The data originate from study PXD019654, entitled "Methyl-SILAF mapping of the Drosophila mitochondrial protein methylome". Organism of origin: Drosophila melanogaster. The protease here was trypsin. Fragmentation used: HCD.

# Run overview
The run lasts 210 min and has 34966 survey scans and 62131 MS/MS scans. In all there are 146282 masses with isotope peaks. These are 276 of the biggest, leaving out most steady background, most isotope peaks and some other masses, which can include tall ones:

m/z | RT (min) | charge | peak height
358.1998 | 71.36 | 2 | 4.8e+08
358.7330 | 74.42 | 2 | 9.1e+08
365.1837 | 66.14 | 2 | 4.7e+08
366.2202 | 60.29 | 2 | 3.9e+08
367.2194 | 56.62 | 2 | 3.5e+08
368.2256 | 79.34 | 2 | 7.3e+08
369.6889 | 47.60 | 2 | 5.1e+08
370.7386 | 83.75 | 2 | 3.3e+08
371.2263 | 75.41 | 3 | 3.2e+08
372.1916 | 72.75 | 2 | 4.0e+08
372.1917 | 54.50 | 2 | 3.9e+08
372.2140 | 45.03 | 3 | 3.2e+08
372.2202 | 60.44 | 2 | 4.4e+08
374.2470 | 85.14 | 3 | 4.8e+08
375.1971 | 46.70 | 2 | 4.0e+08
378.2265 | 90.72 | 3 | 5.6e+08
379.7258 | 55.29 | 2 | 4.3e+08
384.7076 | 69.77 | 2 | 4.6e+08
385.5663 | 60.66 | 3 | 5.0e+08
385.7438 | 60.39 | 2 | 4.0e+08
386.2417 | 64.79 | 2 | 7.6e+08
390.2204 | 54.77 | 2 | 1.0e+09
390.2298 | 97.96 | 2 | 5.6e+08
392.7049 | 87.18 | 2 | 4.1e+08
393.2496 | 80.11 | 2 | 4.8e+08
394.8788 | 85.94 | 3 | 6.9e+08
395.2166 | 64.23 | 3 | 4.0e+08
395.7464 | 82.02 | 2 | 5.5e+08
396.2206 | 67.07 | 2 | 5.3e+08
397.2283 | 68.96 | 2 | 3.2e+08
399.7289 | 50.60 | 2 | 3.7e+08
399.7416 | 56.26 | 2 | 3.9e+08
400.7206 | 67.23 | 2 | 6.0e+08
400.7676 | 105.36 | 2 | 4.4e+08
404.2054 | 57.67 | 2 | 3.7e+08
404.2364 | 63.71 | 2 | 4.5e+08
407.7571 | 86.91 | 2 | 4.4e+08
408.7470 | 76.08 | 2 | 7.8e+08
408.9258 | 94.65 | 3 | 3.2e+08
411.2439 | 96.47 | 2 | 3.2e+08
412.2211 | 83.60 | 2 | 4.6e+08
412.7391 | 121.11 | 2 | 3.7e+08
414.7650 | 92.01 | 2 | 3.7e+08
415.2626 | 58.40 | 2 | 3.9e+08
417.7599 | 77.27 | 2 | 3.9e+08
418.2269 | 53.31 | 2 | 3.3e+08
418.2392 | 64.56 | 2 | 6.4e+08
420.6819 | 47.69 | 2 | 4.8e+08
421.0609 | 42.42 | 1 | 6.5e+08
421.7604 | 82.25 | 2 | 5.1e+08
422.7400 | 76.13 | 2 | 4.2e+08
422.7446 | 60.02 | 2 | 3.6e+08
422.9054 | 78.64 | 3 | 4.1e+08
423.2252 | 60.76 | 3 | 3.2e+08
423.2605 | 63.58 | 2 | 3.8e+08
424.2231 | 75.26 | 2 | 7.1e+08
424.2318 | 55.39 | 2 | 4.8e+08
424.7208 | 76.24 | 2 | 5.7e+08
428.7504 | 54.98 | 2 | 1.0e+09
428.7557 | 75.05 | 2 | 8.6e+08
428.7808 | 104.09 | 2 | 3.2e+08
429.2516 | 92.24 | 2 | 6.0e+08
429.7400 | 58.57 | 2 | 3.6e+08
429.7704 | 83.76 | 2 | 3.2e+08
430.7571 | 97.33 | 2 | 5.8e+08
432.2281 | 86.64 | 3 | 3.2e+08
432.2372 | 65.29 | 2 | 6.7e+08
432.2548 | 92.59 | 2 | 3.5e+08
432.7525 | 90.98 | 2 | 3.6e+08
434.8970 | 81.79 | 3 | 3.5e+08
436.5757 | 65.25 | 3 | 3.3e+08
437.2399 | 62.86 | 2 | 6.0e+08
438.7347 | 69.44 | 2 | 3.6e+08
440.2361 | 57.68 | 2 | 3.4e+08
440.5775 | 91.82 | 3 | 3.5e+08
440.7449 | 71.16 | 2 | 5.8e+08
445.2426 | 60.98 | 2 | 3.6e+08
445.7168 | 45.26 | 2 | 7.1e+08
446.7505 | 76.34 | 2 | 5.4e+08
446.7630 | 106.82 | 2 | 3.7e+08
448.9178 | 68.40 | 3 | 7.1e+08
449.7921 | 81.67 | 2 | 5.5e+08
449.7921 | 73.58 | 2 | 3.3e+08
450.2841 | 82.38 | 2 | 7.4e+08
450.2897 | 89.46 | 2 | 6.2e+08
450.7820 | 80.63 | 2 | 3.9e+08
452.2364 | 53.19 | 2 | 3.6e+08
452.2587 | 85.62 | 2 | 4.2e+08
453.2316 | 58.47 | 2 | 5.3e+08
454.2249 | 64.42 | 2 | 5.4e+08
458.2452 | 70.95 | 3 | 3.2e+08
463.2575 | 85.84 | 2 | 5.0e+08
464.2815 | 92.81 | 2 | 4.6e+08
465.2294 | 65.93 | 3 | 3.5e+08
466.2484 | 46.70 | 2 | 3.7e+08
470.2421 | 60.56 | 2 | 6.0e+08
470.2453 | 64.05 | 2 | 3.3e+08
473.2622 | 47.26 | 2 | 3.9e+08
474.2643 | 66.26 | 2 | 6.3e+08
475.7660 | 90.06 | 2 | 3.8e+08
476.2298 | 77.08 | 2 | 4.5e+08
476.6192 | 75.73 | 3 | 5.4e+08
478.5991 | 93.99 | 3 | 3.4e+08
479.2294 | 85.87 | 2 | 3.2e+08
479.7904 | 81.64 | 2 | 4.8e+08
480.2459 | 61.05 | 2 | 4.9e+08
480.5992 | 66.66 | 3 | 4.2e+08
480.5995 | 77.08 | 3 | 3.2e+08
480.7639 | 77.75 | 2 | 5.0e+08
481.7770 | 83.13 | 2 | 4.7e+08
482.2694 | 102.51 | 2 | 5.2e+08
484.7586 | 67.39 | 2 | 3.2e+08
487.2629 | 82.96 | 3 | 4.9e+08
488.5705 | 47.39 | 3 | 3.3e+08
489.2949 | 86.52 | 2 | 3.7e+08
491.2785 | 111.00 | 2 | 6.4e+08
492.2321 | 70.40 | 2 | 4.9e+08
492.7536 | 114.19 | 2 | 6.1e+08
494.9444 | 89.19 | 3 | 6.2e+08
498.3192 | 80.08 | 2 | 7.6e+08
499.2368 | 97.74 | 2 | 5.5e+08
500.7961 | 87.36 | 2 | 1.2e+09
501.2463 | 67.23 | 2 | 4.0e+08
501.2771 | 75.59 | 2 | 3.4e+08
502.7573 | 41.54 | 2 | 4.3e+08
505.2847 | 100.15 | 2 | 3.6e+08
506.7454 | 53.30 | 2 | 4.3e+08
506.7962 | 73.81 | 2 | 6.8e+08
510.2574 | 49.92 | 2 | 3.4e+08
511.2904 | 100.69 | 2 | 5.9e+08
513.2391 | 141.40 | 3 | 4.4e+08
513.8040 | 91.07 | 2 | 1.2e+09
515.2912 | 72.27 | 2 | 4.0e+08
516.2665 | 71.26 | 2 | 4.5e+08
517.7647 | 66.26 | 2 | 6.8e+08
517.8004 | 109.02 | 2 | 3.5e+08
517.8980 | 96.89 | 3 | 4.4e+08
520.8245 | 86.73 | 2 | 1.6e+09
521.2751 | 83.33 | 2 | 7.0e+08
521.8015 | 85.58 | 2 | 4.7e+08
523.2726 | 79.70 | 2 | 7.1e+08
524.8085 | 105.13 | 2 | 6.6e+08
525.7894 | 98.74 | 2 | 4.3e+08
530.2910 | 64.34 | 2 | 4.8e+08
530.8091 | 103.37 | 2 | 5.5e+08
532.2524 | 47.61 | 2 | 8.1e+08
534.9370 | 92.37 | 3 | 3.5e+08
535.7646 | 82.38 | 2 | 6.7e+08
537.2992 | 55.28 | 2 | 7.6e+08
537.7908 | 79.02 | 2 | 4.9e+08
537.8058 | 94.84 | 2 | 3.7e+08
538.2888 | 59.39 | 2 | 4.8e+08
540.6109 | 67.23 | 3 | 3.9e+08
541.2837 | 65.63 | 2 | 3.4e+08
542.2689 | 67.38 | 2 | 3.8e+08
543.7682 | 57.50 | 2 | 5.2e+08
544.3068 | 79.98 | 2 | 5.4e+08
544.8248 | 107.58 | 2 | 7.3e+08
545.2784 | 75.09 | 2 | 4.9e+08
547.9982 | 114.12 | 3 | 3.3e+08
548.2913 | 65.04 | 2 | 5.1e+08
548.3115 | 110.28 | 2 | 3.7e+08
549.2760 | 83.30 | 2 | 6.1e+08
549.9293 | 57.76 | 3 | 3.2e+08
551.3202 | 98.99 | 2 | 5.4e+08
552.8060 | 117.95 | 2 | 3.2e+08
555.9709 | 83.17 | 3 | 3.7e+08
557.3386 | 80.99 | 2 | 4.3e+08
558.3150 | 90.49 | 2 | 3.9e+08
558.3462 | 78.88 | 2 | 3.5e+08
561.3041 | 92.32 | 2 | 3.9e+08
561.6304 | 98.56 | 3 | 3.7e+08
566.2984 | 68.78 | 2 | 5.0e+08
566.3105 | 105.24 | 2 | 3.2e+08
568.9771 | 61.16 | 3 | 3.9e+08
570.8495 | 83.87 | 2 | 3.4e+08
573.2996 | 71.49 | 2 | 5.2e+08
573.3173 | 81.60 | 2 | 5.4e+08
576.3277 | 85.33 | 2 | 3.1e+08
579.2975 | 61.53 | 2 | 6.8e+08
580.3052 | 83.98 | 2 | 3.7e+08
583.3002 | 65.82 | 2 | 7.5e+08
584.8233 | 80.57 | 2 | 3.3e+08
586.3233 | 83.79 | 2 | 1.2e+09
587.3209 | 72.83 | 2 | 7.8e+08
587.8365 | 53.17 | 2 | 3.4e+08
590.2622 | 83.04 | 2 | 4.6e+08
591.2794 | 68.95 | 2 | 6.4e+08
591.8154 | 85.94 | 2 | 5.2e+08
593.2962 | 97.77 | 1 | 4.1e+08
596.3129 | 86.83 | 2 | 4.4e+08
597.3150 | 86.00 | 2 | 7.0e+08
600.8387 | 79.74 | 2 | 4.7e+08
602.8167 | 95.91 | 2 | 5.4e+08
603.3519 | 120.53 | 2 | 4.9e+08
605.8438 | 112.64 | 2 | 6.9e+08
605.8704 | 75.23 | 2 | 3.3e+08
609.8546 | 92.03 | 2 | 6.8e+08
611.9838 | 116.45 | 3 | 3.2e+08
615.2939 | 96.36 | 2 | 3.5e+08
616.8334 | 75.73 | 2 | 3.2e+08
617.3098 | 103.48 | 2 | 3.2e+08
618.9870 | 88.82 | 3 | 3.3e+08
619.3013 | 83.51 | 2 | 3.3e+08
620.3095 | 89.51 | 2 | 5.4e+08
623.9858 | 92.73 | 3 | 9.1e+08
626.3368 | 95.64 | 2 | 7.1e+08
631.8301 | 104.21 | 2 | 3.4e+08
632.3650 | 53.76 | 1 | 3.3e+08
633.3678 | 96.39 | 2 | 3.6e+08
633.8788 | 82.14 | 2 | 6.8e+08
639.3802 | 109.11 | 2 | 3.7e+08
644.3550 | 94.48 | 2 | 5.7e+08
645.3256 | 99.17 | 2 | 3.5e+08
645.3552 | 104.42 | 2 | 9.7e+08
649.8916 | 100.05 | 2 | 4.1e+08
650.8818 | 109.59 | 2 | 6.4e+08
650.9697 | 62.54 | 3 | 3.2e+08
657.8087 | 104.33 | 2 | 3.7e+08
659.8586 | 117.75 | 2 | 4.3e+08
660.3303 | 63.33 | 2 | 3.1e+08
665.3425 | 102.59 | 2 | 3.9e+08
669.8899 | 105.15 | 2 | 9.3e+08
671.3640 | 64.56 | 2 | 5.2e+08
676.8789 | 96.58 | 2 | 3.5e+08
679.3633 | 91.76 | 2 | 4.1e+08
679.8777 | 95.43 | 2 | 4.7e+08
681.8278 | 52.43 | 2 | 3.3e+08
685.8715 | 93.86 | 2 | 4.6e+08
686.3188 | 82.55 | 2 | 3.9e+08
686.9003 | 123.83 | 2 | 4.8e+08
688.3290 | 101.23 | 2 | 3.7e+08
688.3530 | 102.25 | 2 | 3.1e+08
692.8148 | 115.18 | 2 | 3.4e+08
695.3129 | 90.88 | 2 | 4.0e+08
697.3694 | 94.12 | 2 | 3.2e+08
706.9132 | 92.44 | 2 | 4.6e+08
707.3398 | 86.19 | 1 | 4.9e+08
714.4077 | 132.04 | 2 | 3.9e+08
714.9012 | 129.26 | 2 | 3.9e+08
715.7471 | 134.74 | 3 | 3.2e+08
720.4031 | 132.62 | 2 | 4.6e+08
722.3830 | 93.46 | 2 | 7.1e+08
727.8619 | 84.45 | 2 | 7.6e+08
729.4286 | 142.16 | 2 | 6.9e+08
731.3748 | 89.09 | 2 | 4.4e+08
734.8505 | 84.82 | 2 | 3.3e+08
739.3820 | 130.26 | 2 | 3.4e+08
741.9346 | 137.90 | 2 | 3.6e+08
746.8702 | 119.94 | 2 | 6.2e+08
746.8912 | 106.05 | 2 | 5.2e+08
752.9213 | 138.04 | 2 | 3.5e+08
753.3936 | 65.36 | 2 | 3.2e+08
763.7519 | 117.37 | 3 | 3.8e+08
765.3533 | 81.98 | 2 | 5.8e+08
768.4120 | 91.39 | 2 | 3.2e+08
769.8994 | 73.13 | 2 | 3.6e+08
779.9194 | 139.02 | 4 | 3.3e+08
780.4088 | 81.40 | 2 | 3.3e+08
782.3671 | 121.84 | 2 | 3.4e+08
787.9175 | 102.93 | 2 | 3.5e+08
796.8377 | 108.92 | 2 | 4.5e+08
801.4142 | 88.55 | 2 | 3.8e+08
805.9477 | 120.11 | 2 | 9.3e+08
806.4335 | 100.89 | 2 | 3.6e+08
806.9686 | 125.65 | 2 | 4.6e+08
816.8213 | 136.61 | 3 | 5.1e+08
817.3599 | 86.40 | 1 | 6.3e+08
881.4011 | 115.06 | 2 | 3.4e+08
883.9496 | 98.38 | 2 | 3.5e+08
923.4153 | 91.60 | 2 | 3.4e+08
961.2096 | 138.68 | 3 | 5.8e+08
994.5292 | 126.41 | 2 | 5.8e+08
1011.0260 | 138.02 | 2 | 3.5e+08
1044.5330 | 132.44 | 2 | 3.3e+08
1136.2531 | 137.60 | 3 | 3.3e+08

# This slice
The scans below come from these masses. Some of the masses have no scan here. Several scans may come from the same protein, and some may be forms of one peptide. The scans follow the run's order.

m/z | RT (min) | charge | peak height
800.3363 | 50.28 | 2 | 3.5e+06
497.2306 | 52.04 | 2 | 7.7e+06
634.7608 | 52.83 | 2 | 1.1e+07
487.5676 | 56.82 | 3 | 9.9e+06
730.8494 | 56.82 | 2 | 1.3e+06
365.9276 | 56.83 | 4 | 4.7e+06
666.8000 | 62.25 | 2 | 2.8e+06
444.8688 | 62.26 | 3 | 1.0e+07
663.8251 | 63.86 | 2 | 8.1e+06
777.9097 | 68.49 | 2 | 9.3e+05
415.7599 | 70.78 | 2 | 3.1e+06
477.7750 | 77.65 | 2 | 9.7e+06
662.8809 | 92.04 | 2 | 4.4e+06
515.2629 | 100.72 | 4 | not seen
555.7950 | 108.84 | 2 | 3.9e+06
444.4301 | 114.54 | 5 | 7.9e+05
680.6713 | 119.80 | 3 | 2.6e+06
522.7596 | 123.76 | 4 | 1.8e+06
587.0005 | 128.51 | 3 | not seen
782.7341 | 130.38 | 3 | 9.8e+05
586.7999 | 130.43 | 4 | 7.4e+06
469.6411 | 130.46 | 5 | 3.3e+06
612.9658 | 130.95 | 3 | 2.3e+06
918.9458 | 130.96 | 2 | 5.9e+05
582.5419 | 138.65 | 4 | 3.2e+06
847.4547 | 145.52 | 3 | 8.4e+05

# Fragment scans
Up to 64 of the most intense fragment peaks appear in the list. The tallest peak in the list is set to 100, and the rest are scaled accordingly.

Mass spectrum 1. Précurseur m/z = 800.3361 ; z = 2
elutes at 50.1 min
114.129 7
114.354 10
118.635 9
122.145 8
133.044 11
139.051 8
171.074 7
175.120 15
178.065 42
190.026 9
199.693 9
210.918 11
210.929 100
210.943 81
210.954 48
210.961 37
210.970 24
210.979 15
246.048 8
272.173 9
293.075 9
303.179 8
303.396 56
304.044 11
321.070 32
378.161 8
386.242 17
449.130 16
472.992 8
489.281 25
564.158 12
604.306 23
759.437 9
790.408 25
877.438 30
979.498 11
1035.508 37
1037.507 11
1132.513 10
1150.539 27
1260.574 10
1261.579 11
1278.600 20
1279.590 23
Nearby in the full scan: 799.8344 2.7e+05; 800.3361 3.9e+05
Fragment ions:
175.120 → y1
303.179 → y2
489.281 → y4
604.306 → y5
790.408 → y7
877.438 → y8
1035.508 → y10
1150.539 → y11
1278.600 → y12
321.070 → b2
449.130 → b3
564.158 → b4
1261.579 → y12-NH3
133.044 → a1
293.075 → a2
Shortlist:
* C[+57.0215]C[+57.0215]QDGTSSVDSVQR picked at isotope +1 99%

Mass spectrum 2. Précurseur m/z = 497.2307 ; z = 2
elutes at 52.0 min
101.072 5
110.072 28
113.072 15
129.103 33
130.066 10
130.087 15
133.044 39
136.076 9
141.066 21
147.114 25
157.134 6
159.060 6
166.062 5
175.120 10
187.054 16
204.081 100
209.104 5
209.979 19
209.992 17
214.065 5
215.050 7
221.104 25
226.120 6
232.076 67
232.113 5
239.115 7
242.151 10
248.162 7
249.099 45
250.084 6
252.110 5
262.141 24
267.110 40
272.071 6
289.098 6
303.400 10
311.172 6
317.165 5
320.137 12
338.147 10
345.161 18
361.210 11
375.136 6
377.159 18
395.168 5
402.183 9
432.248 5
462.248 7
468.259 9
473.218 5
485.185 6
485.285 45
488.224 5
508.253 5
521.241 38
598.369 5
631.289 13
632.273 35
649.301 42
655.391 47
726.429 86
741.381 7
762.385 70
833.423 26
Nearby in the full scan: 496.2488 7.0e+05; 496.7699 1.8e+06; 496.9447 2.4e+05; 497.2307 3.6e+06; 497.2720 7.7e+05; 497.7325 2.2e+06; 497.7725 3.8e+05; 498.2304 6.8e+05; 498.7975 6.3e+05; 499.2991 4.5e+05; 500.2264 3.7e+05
Fragment ions:
147.114 → y1
262.141 → y2
361.210 → y3
521.241 → y4
649.301 → y5
762.385 → y6
833.423 → y7
232.076 → b2
345.161 → b3
473.218 → b4
129.103 → y1-H2O
130.087 → y1-NH3
631.289 → y5-H2O
632.273 → y5-NH3
214.065 → b2-H2O
133.044 → a1
204.081 → a2
317.165 → a3
488.224 → p-H2O++
242.151 → IQ internal
289.098 → QC[+57.0215] internal
375.136 → C[+57.0215]VD internal
402.183 → IQC[+57.0215] internal
101.072 → imm Q
Shortlist:
* C[+57.0215]AIQC[+57.0215]VDK 99%

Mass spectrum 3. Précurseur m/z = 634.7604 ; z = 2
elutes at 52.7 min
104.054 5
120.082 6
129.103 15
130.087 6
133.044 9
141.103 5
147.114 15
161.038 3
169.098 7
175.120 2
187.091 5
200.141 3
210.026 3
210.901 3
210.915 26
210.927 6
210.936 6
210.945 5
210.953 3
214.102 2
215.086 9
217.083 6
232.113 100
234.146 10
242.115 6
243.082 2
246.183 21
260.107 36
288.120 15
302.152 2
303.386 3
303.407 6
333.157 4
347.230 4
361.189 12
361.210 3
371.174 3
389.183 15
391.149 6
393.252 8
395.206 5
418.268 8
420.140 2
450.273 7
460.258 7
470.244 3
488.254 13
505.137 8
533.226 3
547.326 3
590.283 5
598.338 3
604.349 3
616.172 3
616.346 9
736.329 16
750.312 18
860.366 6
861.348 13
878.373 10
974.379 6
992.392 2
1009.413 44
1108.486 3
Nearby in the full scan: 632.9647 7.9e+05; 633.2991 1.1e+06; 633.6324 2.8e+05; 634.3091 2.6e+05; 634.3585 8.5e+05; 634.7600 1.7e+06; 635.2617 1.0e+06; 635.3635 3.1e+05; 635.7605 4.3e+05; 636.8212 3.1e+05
Fragment ions:
147.114 → y1
246.183 → y2
361.210 → y3
590.283 → y5
750.312 → y6
878.373 → y7
1009.413 → y8
1108.486 → y9
260.107 → b2
391.149 → b3
129.103 → y1-H2O
130.087 → y1-NH3
860.366 → y7-H2O
861.348 → y7-NH3
992.392 → y8-NH3
133.044 → a1
232.113 → a2
420.140 → MQC[+57.0215] internal
505.137 → C[+57.0215]NDD internal
104.054 → imm M
Shortlist:
* C[+57.0215]VMQC[+57.0215]NDDVK 99%

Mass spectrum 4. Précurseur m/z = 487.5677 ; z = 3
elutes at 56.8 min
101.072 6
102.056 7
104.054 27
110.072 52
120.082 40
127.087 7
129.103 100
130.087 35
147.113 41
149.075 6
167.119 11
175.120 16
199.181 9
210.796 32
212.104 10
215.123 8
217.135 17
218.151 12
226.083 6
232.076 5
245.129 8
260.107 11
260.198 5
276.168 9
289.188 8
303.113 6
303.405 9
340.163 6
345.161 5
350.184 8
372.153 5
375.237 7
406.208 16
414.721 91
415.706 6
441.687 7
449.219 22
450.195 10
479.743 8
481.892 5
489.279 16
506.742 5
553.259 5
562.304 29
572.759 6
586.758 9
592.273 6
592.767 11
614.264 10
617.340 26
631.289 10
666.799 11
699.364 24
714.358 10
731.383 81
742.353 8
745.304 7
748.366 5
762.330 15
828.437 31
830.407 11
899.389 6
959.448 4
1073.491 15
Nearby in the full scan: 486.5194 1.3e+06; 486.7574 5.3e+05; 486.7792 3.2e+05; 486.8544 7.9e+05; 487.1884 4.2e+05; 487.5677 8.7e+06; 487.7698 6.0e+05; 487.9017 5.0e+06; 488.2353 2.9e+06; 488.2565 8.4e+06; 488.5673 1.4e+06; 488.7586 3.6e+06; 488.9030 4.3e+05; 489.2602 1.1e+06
Fragment ions:
147.113 → y1
218.151 → y2
289.188 → y3
449.219 → y4
562.304 → y5
699.364 → y6
350.184 → y6++
830.407 → y7
415.706 → y7++
959.448 → y8
1073.491 → y9
666.799 → y11++
631.289 → b5
762.330 → b6
899.389 → b7
450.195 → b7++
506.742 → b8++
586.758 → b9++
129.103 → y1-H2O
130.087 → y1-NH3
592.273 → y10-H2O++
592.767 → y10-NH3++
614.264 → b5-NH3
745.304 → b6-NH3
441.687 → b7-NH3++
481.892 → p-NH3+++
303.113 → C[+57.0215]AA internal
345.161 → LC[+57.0215]A internal
372.153 → QNE internal
101.072 → imm Q
102.056 → imm E
104.054 → imm M
110.072 → imm H
Shortlist:
* KMQNEMHLC[+57.0215]AAK 99%

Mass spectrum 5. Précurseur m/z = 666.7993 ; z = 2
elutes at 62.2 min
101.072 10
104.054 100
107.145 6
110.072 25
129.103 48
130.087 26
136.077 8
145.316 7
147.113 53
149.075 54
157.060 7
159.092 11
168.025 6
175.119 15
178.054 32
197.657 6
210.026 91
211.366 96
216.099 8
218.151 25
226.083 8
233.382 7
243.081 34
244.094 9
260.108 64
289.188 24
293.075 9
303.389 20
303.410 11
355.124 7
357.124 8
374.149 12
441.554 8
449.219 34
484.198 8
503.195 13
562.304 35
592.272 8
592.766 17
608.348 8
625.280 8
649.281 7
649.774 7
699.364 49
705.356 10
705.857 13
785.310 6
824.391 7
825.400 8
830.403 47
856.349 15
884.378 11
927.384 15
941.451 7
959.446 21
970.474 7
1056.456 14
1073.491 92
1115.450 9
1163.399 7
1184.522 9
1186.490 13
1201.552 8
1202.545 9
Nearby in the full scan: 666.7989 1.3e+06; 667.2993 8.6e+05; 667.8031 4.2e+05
Compared with scan 4, this peptide measures about 128.10 Da lighter. Shared peaks include that scan's y2, y3, y4, y5, y6, y7, y8 and y9. Shifted by that mass: that scan's b5 to 503.195 (b4 here).
Fragment ions:
147.113 → y1
218.151 → y2
289.188 → y3
449.219 → y4
562.304 → y5
699.364 → y6
830.403 → y7
959.446 → y8
1073.491 → y9
1201.552 → y10
260.108 → b2
374.149 → b3
503.195 → b4
884.378 → b7
1115.450 → b9
1186.490 → b10
129.103 → y1-H2O
130.087 → y1-NH3
1056.456 → y9-NH3
1184.522 → y10-NH3
592.272 → y10-H2O++
592.766 → y10-NH3++
243.081 → b2-NH3
357.124 → b3-NH3
216.099 → NE-CO internal
226.083 → NE-H2O internal
244.094 → NE internal
101.072 → imm Q
104.054 → imm M
110.072 → imm H
1202.545 → y10 isotope
Shortlist:
* MQNEMHLC[+57.0215]AAK 99%

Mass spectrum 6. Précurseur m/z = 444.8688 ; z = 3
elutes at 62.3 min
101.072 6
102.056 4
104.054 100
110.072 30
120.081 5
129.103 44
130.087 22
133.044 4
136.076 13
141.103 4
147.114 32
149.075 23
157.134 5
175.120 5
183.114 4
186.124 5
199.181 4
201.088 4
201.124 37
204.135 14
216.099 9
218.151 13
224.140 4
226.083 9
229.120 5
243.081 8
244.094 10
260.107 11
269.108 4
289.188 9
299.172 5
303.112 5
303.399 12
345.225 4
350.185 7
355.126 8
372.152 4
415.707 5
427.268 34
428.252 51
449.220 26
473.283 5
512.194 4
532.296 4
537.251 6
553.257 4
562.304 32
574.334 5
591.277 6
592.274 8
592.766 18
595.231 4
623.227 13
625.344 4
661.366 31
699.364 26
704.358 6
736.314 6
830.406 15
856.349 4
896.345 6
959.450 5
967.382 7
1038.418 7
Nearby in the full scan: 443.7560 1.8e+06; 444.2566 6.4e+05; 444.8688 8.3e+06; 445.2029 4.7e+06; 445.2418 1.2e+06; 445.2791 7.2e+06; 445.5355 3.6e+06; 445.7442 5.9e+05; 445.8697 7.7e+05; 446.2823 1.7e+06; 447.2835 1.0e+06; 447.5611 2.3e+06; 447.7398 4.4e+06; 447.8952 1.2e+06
The same neutral mass as scan 5, in a different charge state and at about the same time. The peaks in common include scan 5's y1, y2, y3, y4, y5, y6, y7 and y8.
Fragment ions:
147.114 → y1
218.151 → y2
289.188 → y3
449.220 → y4
562.304 → y5
699.364 → y6
350.185 → y6++
830.406 → y7
415.707 → y7++
959.450 → y8
537.251 → y9++
260.107 → b2
129.103 → y1-H2O
130.087 → y1-NH3
201.124 → y2-NH3
592.274 → y10-H2O++
592.766 → y10-NH3++
243.081 → b2-NH3
216.099 → NE-CO internal
226.083 → NE-H2O internal
244.094 → NE internal
269.108 → MH internal
303.112 → C[+57.0215]AA internal
372.152 → QNE internal
512.194 → NEMH internal
101.072 → imm Q
102.056 → imm E
104.054 → imm M
110.072 → imm H
133.044 → imm C(cam)
Shortlist:
* MQNEMHLC[+57.0215]AAK 99%

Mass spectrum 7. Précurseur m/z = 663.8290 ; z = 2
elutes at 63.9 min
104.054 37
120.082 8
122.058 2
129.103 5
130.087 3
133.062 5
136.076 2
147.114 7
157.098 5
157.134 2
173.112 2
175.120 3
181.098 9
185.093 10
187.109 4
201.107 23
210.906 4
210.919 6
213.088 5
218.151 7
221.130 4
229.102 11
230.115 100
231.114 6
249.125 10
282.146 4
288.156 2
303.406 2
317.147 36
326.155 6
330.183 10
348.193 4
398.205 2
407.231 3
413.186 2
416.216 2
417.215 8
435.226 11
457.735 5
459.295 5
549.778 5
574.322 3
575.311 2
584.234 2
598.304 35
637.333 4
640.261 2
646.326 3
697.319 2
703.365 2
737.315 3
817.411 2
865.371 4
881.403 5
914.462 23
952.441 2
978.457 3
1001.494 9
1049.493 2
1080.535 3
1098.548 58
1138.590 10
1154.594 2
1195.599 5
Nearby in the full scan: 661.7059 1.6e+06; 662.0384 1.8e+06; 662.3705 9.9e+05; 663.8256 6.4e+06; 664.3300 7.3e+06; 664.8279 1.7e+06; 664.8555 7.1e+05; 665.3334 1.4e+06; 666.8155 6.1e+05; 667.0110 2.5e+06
Fragment ions:
147.114 → y1
218.151 → y2
459.295 → y4
574.322 → y5
703.365 → y6
817.411 → y7
914.462 → y8
457.735 → y8++
1001.494 → y9
1098.548 → y10
549.778 → y10++
1195.599 → y11
598.304 → y11++
229.102 → b2
326.155 → b3
413.186 → b4
129.103 → y1-H2O
130.087 → y1-NH3
1080.535 → y10-H2O
201.107 → a2
157.098 → PS-CO internal
185.093 → PS internal
282.146 → PPS internal
584.234 → PNEDQ internal
640.261 → PSPNED internal
697.319 → PNEDQI internal
104.054 → imm M
Shortlist:
* MPPSPNEDQIAK 90%

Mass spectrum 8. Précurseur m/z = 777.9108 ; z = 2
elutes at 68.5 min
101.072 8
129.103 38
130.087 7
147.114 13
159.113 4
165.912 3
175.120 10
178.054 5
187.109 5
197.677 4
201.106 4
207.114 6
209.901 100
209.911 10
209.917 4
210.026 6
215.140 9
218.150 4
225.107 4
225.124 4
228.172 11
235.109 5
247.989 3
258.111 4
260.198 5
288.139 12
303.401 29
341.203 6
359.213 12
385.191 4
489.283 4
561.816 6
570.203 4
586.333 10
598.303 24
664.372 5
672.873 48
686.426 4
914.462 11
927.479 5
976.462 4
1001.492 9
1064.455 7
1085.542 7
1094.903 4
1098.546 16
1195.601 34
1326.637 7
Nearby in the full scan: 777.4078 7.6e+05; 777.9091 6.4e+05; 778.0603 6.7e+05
Fragment ions:
147.114 → y1
218.150 → y2
914.462 → y8
1001.492 → y9
1098.546 → y10
1195.601 → y11
598.303 → y11++
1326.637 → y12
228.172 → b2
359.213 → b3
129.103 → y1-H2O
130.087 → y1-NH3
341.203 → b3-H2O
101.072 → imm Q
Shortlist:
* VKMPPSPNEDQIAK picked at isotope +1 99%

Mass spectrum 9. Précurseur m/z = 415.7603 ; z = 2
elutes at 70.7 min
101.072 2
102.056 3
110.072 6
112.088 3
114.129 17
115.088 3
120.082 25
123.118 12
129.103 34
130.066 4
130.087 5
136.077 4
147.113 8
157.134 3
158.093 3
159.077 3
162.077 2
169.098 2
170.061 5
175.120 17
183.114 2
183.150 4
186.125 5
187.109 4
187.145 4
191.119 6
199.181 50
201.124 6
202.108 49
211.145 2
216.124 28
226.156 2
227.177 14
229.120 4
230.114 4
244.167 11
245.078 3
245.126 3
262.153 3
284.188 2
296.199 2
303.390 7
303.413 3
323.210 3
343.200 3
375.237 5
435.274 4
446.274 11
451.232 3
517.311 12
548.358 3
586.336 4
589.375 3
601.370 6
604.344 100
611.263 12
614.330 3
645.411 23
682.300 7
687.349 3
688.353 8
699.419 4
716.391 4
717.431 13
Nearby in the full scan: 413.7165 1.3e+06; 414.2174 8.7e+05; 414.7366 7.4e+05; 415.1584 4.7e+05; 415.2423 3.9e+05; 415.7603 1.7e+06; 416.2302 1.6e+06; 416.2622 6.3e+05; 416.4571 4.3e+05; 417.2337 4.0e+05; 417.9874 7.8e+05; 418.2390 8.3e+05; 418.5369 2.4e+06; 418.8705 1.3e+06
Fragment ions:
175.120 → y1
262.153 → y2
375.237 → y3
446.274 → y4
517.311 → y5
604.344 → y6
717.431 → y7
227.177 → b2
158.093 → y1-NH3
245.126 → y2-NH3
586.336 → y6-H2O
699.419 → y7-H2O
296.199 → b3-H2O
199.181 → a2
230.114 → SAA internal
343.200 → LSAA internal
112.088 → imm R-NH3
Shortlist:
* LLSAAISR 99%

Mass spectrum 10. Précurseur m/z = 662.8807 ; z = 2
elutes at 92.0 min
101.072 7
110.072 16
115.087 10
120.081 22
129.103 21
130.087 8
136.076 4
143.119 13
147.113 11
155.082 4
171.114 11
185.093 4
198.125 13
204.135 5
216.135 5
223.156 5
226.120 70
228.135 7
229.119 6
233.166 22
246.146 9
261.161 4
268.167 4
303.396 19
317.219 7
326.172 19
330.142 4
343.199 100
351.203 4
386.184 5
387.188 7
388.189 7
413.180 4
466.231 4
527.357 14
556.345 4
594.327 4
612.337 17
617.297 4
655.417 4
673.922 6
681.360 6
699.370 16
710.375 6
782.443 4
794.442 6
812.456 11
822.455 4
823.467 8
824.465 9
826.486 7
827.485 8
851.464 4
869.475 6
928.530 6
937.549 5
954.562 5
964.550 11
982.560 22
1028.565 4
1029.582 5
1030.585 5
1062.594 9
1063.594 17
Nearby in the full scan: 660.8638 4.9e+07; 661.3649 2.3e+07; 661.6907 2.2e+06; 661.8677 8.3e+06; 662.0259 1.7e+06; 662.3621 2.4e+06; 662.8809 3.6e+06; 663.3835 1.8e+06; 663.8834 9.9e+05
Fragment ions:
246.146 → y2
343.199 → y3
171.114 → b2
556.345 → b6
782.443 → b8
869.475 → b9
982.560 → b10
228.135 → y2-H2O
229.119 → y2-NH3
326.172 → y3-NH3
851.464 → b9-H2O
964.550 → b10-H2O
1062.594 → b11-NH3
143.119 → a2
954.562 → a10
101.072 → imm Q
Shortlist:
* AVLSKGPESIPQV 99%

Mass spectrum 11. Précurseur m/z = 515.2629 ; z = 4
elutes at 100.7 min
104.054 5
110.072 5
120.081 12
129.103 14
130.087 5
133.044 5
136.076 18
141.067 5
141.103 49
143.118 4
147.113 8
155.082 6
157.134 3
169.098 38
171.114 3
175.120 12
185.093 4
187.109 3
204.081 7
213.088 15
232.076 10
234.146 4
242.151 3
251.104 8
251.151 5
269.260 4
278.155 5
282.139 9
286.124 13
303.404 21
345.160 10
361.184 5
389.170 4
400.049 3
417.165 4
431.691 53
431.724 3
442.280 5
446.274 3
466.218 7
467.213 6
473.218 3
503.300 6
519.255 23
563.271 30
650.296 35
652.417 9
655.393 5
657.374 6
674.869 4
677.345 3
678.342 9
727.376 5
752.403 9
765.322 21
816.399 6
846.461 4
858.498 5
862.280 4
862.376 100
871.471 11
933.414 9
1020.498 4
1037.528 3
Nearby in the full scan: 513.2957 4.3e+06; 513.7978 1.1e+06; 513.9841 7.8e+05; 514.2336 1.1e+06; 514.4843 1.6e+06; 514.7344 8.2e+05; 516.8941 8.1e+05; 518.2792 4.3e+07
Fragment ions:
147.113 → y1
278.155 → y2
466.218 → y4
563.271 → y5
282.139 → y5++
846.461 → y8
232.076 → b2
345.160 → b3
473.218 → b4
129.103 → y1-H2O
130.087 → y1-NH3
133.044 → a1
204.081 → a2
104.054 → imm M
110.072 → imm H
Shortlist:
* C[+57.0215]AIQC[+57.0215]VDKHVGLIPGMMK picked at isotope +1 90%

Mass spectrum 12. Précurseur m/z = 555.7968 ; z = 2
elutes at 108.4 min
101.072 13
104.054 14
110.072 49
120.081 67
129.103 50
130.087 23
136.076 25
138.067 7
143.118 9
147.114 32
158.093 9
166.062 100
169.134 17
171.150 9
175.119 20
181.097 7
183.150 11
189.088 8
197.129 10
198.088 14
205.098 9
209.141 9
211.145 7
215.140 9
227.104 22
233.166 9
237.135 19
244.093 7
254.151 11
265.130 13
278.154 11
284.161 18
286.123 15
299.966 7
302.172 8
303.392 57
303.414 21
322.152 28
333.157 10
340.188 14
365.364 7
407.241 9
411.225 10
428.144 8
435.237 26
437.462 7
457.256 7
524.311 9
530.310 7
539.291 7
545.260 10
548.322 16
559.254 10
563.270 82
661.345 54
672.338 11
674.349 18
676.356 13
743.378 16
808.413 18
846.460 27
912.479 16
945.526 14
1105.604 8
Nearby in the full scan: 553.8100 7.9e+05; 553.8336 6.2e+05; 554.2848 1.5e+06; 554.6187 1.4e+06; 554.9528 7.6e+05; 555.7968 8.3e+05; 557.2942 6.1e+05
Fragment ions:
147.114 → y1
278.154 → y2
563.270 → y5
676.356 → y6
846.460 → y8
945.526 → y9
166.062 → b1
265.130 → b2
322.152 → b3
435.237 → b4
548.322 → b5
129.103 → y1-H2O
130.087 → y1-NH3
530.310 → b5-H2O
138.067 → a1
237.135 → a2
407.241 → a4
286.123 → PGM internal
104.054 → imm M
110.072 → imm H
Shortlist:
* [+27.9949]-HVGLIPGMMK 90%

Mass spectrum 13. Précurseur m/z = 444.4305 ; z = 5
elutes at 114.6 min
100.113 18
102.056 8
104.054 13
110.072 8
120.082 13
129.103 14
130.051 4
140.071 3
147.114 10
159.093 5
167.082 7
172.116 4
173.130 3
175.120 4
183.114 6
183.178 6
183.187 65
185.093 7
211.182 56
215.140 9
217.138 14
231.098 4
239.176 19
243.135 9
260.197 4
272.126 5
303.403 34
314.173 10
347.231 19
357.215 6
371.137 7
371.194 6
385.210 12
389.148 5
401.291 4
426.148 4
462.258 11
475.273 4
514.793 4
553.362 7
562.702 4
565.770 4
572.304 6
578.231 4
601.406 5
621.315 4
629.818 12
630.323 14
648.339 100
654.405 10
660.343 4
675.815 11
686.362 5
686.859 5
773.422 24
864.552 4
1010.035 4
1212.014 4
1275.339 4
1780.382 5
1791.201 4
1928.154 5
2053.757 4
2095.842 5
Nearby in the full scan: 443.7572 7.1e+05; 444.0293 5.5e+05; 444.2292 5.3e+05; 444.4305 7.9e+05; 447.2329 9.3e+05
Fragment ions:
147.114 → y1
553.362 → y4
654.405 → y5
514.793 → y8++
572.304 → y9++
629.818 → y10++
686.362 → y11++
243.135 → b2
314.173 → b3
385.210 → b4
129.103 → y1-H2O
215.140 → a2
357.215 → a4
102.056 → imm E
104.054 → imm M
110.072 → imm H
630.323 → y10++ isotope
686.859 → y11++ isotope
Shortlist:
* IEAAVTEMIDDMDKTHLRK picked at isotope +2 99%

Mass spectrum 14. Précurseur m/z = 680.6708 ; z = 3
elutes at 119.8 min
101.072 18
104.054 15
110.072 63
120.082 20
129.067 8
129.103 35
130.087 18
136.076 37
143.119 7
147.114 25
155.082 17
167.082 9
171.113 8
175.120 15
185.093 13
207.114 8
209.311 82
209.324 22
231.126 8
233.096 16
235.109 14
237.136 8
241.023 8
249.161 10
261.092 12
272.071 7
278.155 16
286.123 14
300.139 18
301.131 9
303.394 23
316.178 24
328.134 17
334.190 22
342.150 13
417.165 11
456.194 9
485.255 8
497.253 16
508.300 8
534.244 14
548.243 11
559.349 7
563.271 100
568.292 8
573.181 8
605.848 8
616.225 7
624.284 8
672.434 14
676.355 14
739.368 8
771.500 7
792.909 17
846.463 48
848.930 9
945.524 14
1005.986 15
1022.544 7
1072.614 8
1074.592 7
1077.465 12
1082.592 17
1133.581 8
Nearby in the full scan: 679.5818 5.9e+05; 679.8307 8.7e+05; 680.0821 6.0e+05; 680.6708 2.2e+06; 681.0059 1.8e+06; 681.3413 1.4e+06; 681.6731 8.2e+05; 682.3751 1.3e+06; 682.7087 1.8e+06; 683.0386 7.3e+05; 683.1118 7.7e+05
Compared with scan 12, the neutral mass is about 929.41 Da heavier. The peaks in common include scan 12's y1, y2, y5, y6, y8 and y9.
Fragment ions:
147.114 → y1
278.155 → y2
563.271 → y5
676.355 → y6
846.463 → y8
945.524 → y9
1082.592 → y10
605.848 → y11++
792.909 → y14++
328.134 → b3
456.194 → b4
616.225 → b5
548.243 → b9++
739.368 → b13++
129.103 → y1-H2O
130.087 → y1-NH3
1077.465 → b9-H2O
300.139 → a3
143.119 → GL-CO internal
155.082 → PG internal
171.113 → GL internal
237.136 → HV internal
286.123 → PGM internal
417.165 → PGMM internal
101.072 → imm Q
104.054 → imm M
110.072 → imm H
Shortlist:
* C[+39.9949]AIQC[+57.0215]VDKHVGLIPGMMK 70%

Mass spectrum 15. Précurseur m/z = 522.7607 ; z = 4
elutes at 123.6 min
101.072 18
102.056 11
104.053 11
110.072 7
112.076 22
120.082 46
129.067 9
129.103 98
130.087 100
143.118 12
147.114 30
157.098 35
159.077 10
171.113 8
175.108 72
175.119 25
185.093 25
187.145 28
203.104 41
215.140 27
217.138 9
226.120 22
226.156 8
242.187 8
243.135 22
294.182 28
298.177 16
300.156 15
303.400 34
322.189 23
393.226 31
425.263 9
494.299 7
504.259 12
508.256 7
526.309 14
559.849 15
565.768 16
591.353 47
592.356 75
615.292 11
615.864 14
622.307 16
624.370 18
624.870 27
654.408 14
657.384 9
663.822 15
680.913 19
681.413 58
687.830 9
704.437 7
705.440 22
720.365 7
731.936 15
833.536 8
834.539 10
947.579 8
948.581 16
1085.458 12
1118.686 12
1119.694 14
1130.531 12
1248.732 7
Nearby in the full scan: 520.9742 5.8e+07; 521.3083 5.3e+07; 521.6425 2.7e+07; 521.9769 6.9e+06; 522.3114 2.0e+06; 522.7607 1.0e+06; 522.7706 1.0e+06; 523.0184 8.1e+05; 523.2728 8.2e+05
Fragment ions:
175.119 → y1
425.263 → y3
526.309 → y4
654.408 → y5
508.256 → y8++
1130.531 → y9
565.768 → y9++
622.307 → y10++
687.830 → y11++
243.135 → b2
215.140 → a2
102.056 → imm E
104.053 → imm M
110.072 → imm H
Shortlist:
* IEAAVTEMIDDMDKTHLR 90%

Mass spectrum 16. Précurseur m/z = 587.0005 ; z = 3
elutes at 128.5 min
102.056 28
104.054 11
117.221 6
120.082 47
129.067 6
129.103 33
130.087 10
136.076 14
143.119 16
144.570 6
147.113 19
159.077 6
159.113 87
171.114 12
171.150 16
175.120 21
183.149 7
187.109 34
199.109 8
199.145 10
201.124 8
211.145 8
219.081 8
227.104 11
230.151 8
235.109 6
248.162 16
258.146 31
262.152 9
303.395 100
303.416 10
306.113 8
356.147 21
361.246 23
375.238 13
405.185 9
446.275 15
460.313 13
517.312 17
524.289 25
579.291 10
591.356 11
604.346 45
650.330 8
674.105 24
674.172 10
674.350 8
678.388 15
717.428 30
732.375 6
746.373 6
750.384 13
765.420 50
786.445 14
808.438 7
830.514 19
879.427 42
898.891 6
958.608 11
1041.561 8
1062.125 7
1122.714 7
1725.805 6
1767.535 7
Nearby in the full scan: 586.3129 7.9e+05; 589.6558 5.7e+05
Fragment ions:
175.120 → y1
262.152 → y2
375.238 → y3
446.275 → y4
517.312 → y5
604.346 → y6
717.428 → y7
830.514 → y8
958.608 → y9
786.445 → y15++
187.109 → b2
258.146 → b3
1041.561 → b10
159.113 → a2
230.151 → a3
102.056 → imm E
Shortlist:
* SVAVEEANKLLSAAISR picked at isotope +1 99%

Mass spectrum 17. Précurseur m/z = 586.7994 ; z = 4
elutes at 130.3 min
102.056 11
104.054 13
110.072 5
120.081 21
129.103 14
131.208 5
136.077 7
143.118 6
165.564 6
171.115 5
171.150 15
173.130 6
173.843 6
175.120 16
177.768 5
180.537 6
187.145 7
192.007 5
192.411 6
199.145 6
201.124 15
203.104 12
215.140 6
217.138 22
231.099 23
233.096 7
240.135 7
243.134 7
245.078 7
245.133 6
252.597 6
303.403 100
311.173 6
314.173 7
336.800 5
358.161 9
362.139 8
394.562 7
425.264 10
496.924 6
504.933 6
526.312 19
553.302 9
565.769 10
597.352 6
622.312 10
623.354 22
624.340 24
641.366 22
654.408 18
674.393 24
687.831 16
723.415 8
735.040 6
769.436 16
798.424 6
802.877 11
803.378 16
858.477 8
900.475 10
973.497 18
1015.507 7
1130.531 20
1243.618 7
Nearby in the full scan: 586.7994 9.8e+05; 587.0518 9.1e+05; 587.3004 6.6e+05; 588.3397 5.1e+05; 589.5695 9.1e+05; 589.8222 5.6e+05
Relative to scan 15, this peptide measures about 256.15 Da heavier. The peaks in common include scan 15's y1, y3, y4, y5, y9, y9++, y10++ and y11++.
Fragment ions:
175.120 → y1
425.264 → y3
526.312 → y4
654.408 → y5
769.436 → y6
900.475 → y7
1015.507 → y8
1130.531 → y9
565.769 → y9++
1243.618 → y10
622.312 → y10++
687.831 → y11++
802.877 → y13++
641.366 → b6
240.135 → b2-NH3
553.302 → b5-NH3
623.354 → b6-H2O
624.340 → b6-NH3
314.173 → IEA internal
362.139 → TEM internal
102.056 → imm E
104.054 → imm M
110.072 → imm H
803.378 → y13++ isotope
Shortlist:
* QKIEAAVTEMIDDMDKTHLR 99%

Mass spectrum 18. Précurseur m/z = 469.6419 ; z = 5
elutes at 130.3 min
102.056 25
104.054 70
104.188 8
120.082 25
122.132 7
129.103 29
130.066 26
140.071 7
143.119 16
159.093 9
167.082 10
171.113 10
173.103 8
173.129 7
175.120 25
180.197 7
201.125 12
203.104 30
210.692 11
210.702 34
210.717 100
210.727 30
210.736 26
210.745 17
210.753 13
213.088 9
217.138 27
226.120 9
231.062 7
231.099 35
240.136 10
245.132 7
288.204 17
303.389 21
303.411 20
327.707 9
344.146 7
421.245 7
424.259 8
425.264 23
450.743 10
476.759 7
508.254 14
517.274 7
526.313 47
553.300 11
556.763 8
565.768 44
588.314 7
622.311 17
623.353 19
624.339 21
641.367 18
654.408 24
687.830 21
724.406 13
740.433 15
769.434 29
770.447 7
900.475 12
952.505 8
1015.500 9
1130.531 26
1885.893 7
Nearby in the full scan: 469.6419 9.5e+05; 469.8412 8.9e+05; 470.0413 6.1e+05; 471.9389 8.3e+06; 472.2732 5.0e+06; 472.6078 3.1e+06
Same neutral mass as scan 17, in a different charge state and at about the same time. Recurring here: that scan's y5, y6, y7, y8, y9, y9++, y10++ and y11++.
Fragment ions:
175.120 → y1
288.204 → y2
425.264 → y3
526.313 → y4
654.408 → y5
327.707 → y5++
769.434 → y6
900.475 → y7
450.743 → y7++
1015.500 → y8
508.254 → y8++
1130.531 → y9
565.768 → y9++
622.311 → y10++
687.830 → y11++
641.367 → b6
740.433 → b7
421.245 → b8++
556.763 → y9-H2O++
240.136 → b2-NH3
553.300 → b5-NH3
623.353 → b6-H2O
624.339 → b6-NH3
952.505 → b9-H2O
476.759 → b9-H2O++
143.119 → AV-CO internal
171.113 → AV internal
173.129 → VT-CO internal
201.125 → VT internal
203.104 → TE-CO internal
213.088 → TE-H2O internal
217.138 → MI-CO internal
231.062 → DD internal
231.099 → TE internal
245.132 → MI internal
344.146 → IDD internal
102.056 → imm E
104.054 → imm M
Shortlist:
* QKIEAAVTEMIDDMDKTHLR 99%

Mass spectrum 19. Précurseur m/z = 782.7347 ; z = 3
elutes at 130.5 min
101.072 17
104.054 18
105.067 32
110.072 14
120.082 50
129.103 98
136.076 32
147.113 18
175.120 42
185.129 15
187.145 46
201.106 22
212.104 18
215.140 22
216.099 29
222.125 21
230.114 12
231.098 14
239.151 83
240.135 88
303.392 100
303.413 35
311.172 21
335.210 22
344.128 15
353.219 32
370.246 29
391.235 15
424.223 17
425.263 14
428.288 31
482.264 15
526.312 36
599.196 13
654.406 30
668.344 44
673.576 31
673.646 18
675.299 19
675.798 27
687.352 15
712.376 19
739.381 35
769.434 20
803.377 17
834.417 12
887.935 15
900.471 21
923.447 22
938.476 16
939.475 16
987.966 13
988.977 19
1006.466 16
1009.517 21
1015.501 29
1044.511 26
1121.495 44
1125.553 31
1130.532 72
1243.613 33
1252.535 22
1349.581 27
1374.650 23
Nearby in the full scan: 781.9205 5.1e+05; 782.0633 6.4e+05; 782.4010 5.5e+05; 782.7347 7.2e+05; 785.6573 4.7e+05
Fragment ions:
175.120 → y1
425.263 → y3
526.312 → y4
654.406 → y5
769.434 → y6
900.471 → y7
1015.501 → y8
1130.532 → y9
1243.613 → y10
1374.650 → y11
887.935 → y15++
923.447 → y16++
987.966 → y17++
1044.511 → y18++
370.246 → b3
239.151 → b2-H2O
240.135 → b2-NH3
353.219 → b3-NH3
482.264 → b4-NH3
101.072 → a1
104.054 → imm M
110.072 → imm H
Shortlist:
* QKIEAAVTEMIDDMDKTHLR picked at isotope +2 99%

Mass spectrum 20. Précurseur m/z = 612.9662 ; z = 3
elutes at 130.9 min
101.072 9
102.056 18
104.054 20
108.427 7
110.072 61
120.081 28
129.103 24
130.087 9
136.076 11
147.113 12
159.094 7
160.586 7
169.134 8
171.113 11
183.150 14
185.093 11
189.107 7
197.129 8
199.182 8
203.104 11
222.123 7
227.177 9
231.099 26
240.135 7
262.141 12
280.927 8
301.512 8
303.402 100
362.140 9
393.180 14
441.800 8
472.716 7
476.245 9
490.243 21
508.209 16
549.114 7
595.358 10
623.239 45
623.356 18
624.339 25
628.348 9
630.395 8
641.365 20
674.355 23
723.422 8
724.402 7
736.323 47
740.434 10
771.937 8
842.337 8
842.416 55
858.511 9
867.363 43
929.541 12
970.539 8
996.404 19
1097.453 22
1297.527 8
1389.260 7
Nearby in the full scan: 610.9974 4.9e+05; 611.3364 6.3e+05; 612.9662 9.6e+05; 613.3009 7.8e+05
Relative to scan 17, this peptide measures about 507.29 Da lighter. Recurring here: that scan's b6. Shifted by that mass: that scan's y5 to 147.113 (y1 here), y6 to 262.141 (y2 here), y7 to 393.180 (y3 here), y8 to 508.209 (y4 here), y9 to 623.239 (y5 here).
Fragment ions:
147.113 → y1
262.141 → y2
393.180 → y3
508.209 → y4
623.239 → y5
736.323 → y6
867.363 → y7
996.404 → y8
1097.453 → y9
641.365 → b6
740.434 → b7
129.103 → y1-H2O
130.087 → y1-NH3
240.135 → b2-NH3
623.356 → b6-H2O
624.339 → b6-NH3
101.072 → a1
362.140 → TEM internal
102.056 → imm E
104.054 → imm M
Shortlist:
* QKIEAAVTEMIDDMDK 99%

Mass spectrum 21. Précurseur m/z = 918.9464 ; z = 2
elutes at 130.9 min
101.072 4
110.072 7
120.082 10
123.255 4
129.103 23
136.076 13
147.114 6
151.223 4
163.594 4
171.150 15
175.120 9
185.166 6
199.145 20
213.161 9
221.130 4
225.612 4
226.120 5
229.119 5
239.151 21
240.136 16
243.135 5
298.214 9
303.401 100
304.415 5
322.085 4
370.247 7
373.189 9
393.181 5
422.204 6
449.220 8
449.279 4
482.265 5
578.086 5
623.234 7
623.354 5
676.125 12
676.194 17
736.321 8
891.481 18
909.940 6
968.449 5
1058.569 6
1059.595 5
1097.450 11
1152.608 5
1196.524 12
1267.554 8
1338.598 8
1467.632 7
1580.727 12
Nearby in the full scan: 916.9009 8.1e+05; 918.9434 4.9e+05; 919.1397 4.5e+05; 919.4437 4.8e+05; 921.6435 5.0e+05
Same neutral mass as scan 20, at another charge and at about the same time. Recurring here: scan 20's y1, y3, y5, y6 and y9.
Fragment ions:
147.114 → y1
393.181 → y3
623.234 → y5
736.321 → y6
1097.450 → y9
1196.524 → y10
1267.554 → y11
1338.598 → y12
1467.632 → y13
1580.727 → y14
370.247 → b3
129.103 → y1-H2O
239.151 → b2-H2O
240.136 → b2-NH3
482.265 → b4-NH3
623.354 → b6-H2O
101.072 → a1
909.940 → p-H2O++
Shortlist:
* QKIEAAVTEMIDDMDK 99%

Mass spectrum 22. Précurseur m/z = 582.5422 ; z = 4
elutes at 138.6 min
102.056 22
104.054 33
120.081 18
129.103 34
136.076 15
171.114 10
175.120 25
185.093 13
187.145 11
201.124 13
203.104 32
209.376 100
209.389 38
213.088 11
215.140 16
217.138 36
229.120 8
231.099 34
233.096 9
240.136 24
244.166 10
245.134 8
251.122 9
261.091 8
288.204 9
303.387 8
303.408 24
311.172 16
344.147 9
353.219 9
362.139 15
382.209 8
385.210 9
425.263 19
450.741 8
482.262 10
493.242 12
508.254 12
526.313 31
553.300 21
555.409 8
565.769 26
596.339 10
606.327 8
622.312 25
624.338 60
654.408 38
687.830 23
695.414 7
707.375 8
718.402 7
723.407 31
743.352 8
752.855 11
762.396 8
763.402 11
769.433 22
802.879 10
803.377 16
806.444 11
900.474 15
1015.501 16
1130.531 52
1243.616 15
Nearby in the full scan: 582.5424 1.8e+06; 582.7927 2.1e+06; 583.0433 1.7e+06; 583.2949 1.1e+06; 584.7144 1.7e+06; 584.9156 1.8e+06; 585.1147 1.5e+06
Relative to scan 17, the neutral mass is about 17.03 Da lighter. The peaks in common include scan 17's y7, y8, y9, y9++, y10, y10++, y11++ and y13++. Moved by the same mass: scan 17's b6 to 624.338.
Fragment ions:
175.120 → y1
288.204 → y2
425.263 → y3
526.313 → y4
654.408 → y5
769.433 → y6
900.474 → y7
450.741 → y7++
1015.501 → y8
508.254 → y8++
1130.531 → y9
565.769 → y9++
1243.616 → y10
622.312 → y10++
687.830 → y11++
802.879 → y13++
240.136 → b2
353.219 → b3
482.262 → b4
553.300 → b5
624.338 → b6
723.407 → b7
743.352 → y12-H2O++
606.327 → b6-H2O
806.444 → b8-H2O
596.339 → a6
695.414 → a7
171.114 → AV internal
201.124 → VT internal
203.104 → TE-CO internal
213.088 → TE-H2O internal
217.138 → MI-CO internal
229.120 → ID internal
231.099 → TE internal
233.096 → EM-CO internal
245.134 → MI internal
261.091 → EM internal
344.147 → IDD internal
362.139 → TEM internal
385.210 → IEAA internal
102.056 → imm E
104.054 → imm M
803.377 → y13++ isotope
Shortlist:
* [-17.0265]-QKIEAAVTEMIDDMDKTHLR 99%

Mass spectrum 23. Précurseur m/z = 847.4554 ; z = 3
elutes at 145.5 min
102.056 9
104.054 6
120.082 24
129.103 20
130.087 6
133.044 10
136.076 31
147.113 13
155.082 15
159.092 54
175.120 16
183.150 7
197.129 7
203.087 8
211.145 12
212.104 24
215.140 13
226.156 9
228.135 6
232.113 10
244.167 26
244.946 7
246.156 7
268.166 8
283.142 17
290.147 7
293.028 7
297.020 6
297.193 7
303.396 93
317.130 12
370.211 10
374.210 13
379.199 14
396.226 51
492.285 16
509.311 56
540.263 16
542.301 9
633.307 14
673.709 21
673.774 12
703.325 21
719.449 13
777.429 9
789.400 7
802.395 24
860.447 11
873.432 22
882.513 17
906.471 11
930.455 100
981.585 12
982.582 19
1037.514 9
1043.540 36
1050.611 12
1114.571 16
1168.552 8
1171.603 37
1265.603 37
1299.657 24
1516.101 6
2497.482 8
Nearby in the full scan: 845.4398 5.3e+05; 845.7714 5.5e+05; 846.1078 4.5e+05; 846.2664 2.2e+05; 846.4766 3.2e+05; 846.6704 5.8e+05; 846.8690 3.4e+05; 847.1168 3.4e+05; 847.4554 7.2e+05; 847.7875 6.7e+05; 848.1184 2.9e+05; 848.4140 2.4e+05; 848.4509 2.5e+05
Fragment ions: none made
Shortlist: none found

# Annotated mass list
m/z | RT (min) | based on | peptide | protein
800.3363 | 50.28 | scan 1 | C[+57.0215]C[+57.0215]QDGTSSVDSVQR picked at isotope +1 | GEO08987p1 (Q7JVK8)
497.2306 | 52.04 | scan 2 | C[+57.0215]AIQC[+57.0215]VDK | GEO08987p1 (Q7JVK8)
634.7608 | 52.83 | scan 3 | C[+57.0215]VMQC[+57.0215]NDDVK | GEO08987p1 (Q7JVK8)
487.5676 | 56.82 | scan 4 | KMQNEMHLC[+57.0215]AAK | GEO08987p1 (Q7JVK8)
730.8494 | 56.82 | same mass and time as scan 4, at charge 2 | KMQNEMHLC[+57.0215]AAK | GEO08987p1 (Q7JVK8)
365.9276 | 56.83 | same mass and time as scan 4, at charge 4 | KMQNEMHLC[+57.0215]AAK | GEO08987p1 (Q7JVK8)
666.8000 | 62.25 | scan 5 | MQNEMHLC[+57.0215]AAK | GEO08987p1 (Q7JVK8)
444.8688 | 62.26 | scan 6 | MQNEMHLC[+57.0215]AAK | GEO08987p1 (Q7JVK8)
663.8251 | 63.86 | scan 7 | MPPSPNEDQIAK | GEO08987p1 (Q7JVK8)
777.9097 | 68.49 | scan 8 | VKMPPSPNEDQIAK picked at isotope +1 | GEO08987p1 (Q7JVK8)
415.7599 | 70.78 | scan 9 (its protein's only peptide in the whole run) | LLSAAISR | ATP6AP2 (rests on one peptide)
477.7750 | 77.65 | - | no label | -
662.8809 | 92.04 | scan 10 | AVLSKGPESIPQV | GEO08987p1 (Q7JVK8)
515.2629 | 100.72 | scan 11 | C[+57.0215]AIQC[+57.0215]VDKHVGLIPGMMK picked at isotope +1 | GEO08987p1 (Q7JVK8)
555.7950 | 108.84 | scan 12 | [+27.9949]-HVGLIPGMMK | GEO08987p1 (Q7JVK8)
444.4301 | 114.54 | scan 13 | IEAAVTEMIDDMDKTHLRK picked at isotope +2 | GEO08987p1 (Q7JVK8)
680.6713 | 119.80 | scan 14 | C[+39.9949]AIQC[+57.0215]VDKHVGLIPGMMK (uncertain) | GEO08987p1 (Q7JVK8), if the peptide is right
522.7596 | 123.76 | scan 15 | IEAAVTEMIDDMDKTHLR | GEO08987p1 (Q7JVK8)
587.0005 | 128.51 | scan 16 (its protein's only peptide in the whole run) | SVAVEEANKLLSAAISR picked at isotope +1 | ATP6AP2 (rests on one peptide)
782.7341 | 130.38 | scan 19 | QKIEAAVTEMIDDMDKTHLR picked at isotope +2 | GEO08987p1 (Q7JVK8)
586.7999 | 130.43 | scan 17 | QKIEAAVTEMIDDMDKTHLR | GEO08987p1 (Q7JVK8)
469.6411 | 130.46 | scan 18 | QKIEAAVTEMIDDMDKTHLR | GEO08987p1 (Q7JVK8)
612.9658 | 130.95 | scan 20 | QKIEAAVTEMIDDMDK | GEO08987p1 (Q7JVK8)
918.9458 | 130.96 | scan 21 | QKIEAAVTEMIDDMDK | GEO08987p1 (Q7JVK8)
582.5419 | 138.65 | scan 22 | [-17.0265]-QKIEAAVTEMIDDMDKTHLR | GEO08987p1 (Q7JVK8)
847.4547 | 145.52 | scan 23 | no label | -

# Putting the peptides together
- Scans 1, 2, 3, 4, 5, 6, 7, 8, 10, 11, 12, 13, 15, 17, 18, 19, 20, 21 and 22: 14 peptides of GEO08987p1 (Dmel\CG5323, Q7JVK8). These scans cover residues 7-52, 82-105, 113-130 and 134-146 of its 146 residues. Scan 14 may belong here too.
- Scans 9 and 16: 2 peptides of ATPase H(+)-transporting accessory protein 2 (ATP6AP2, Q9VHG4). These scans cover residues 206-222 of its 320 residues.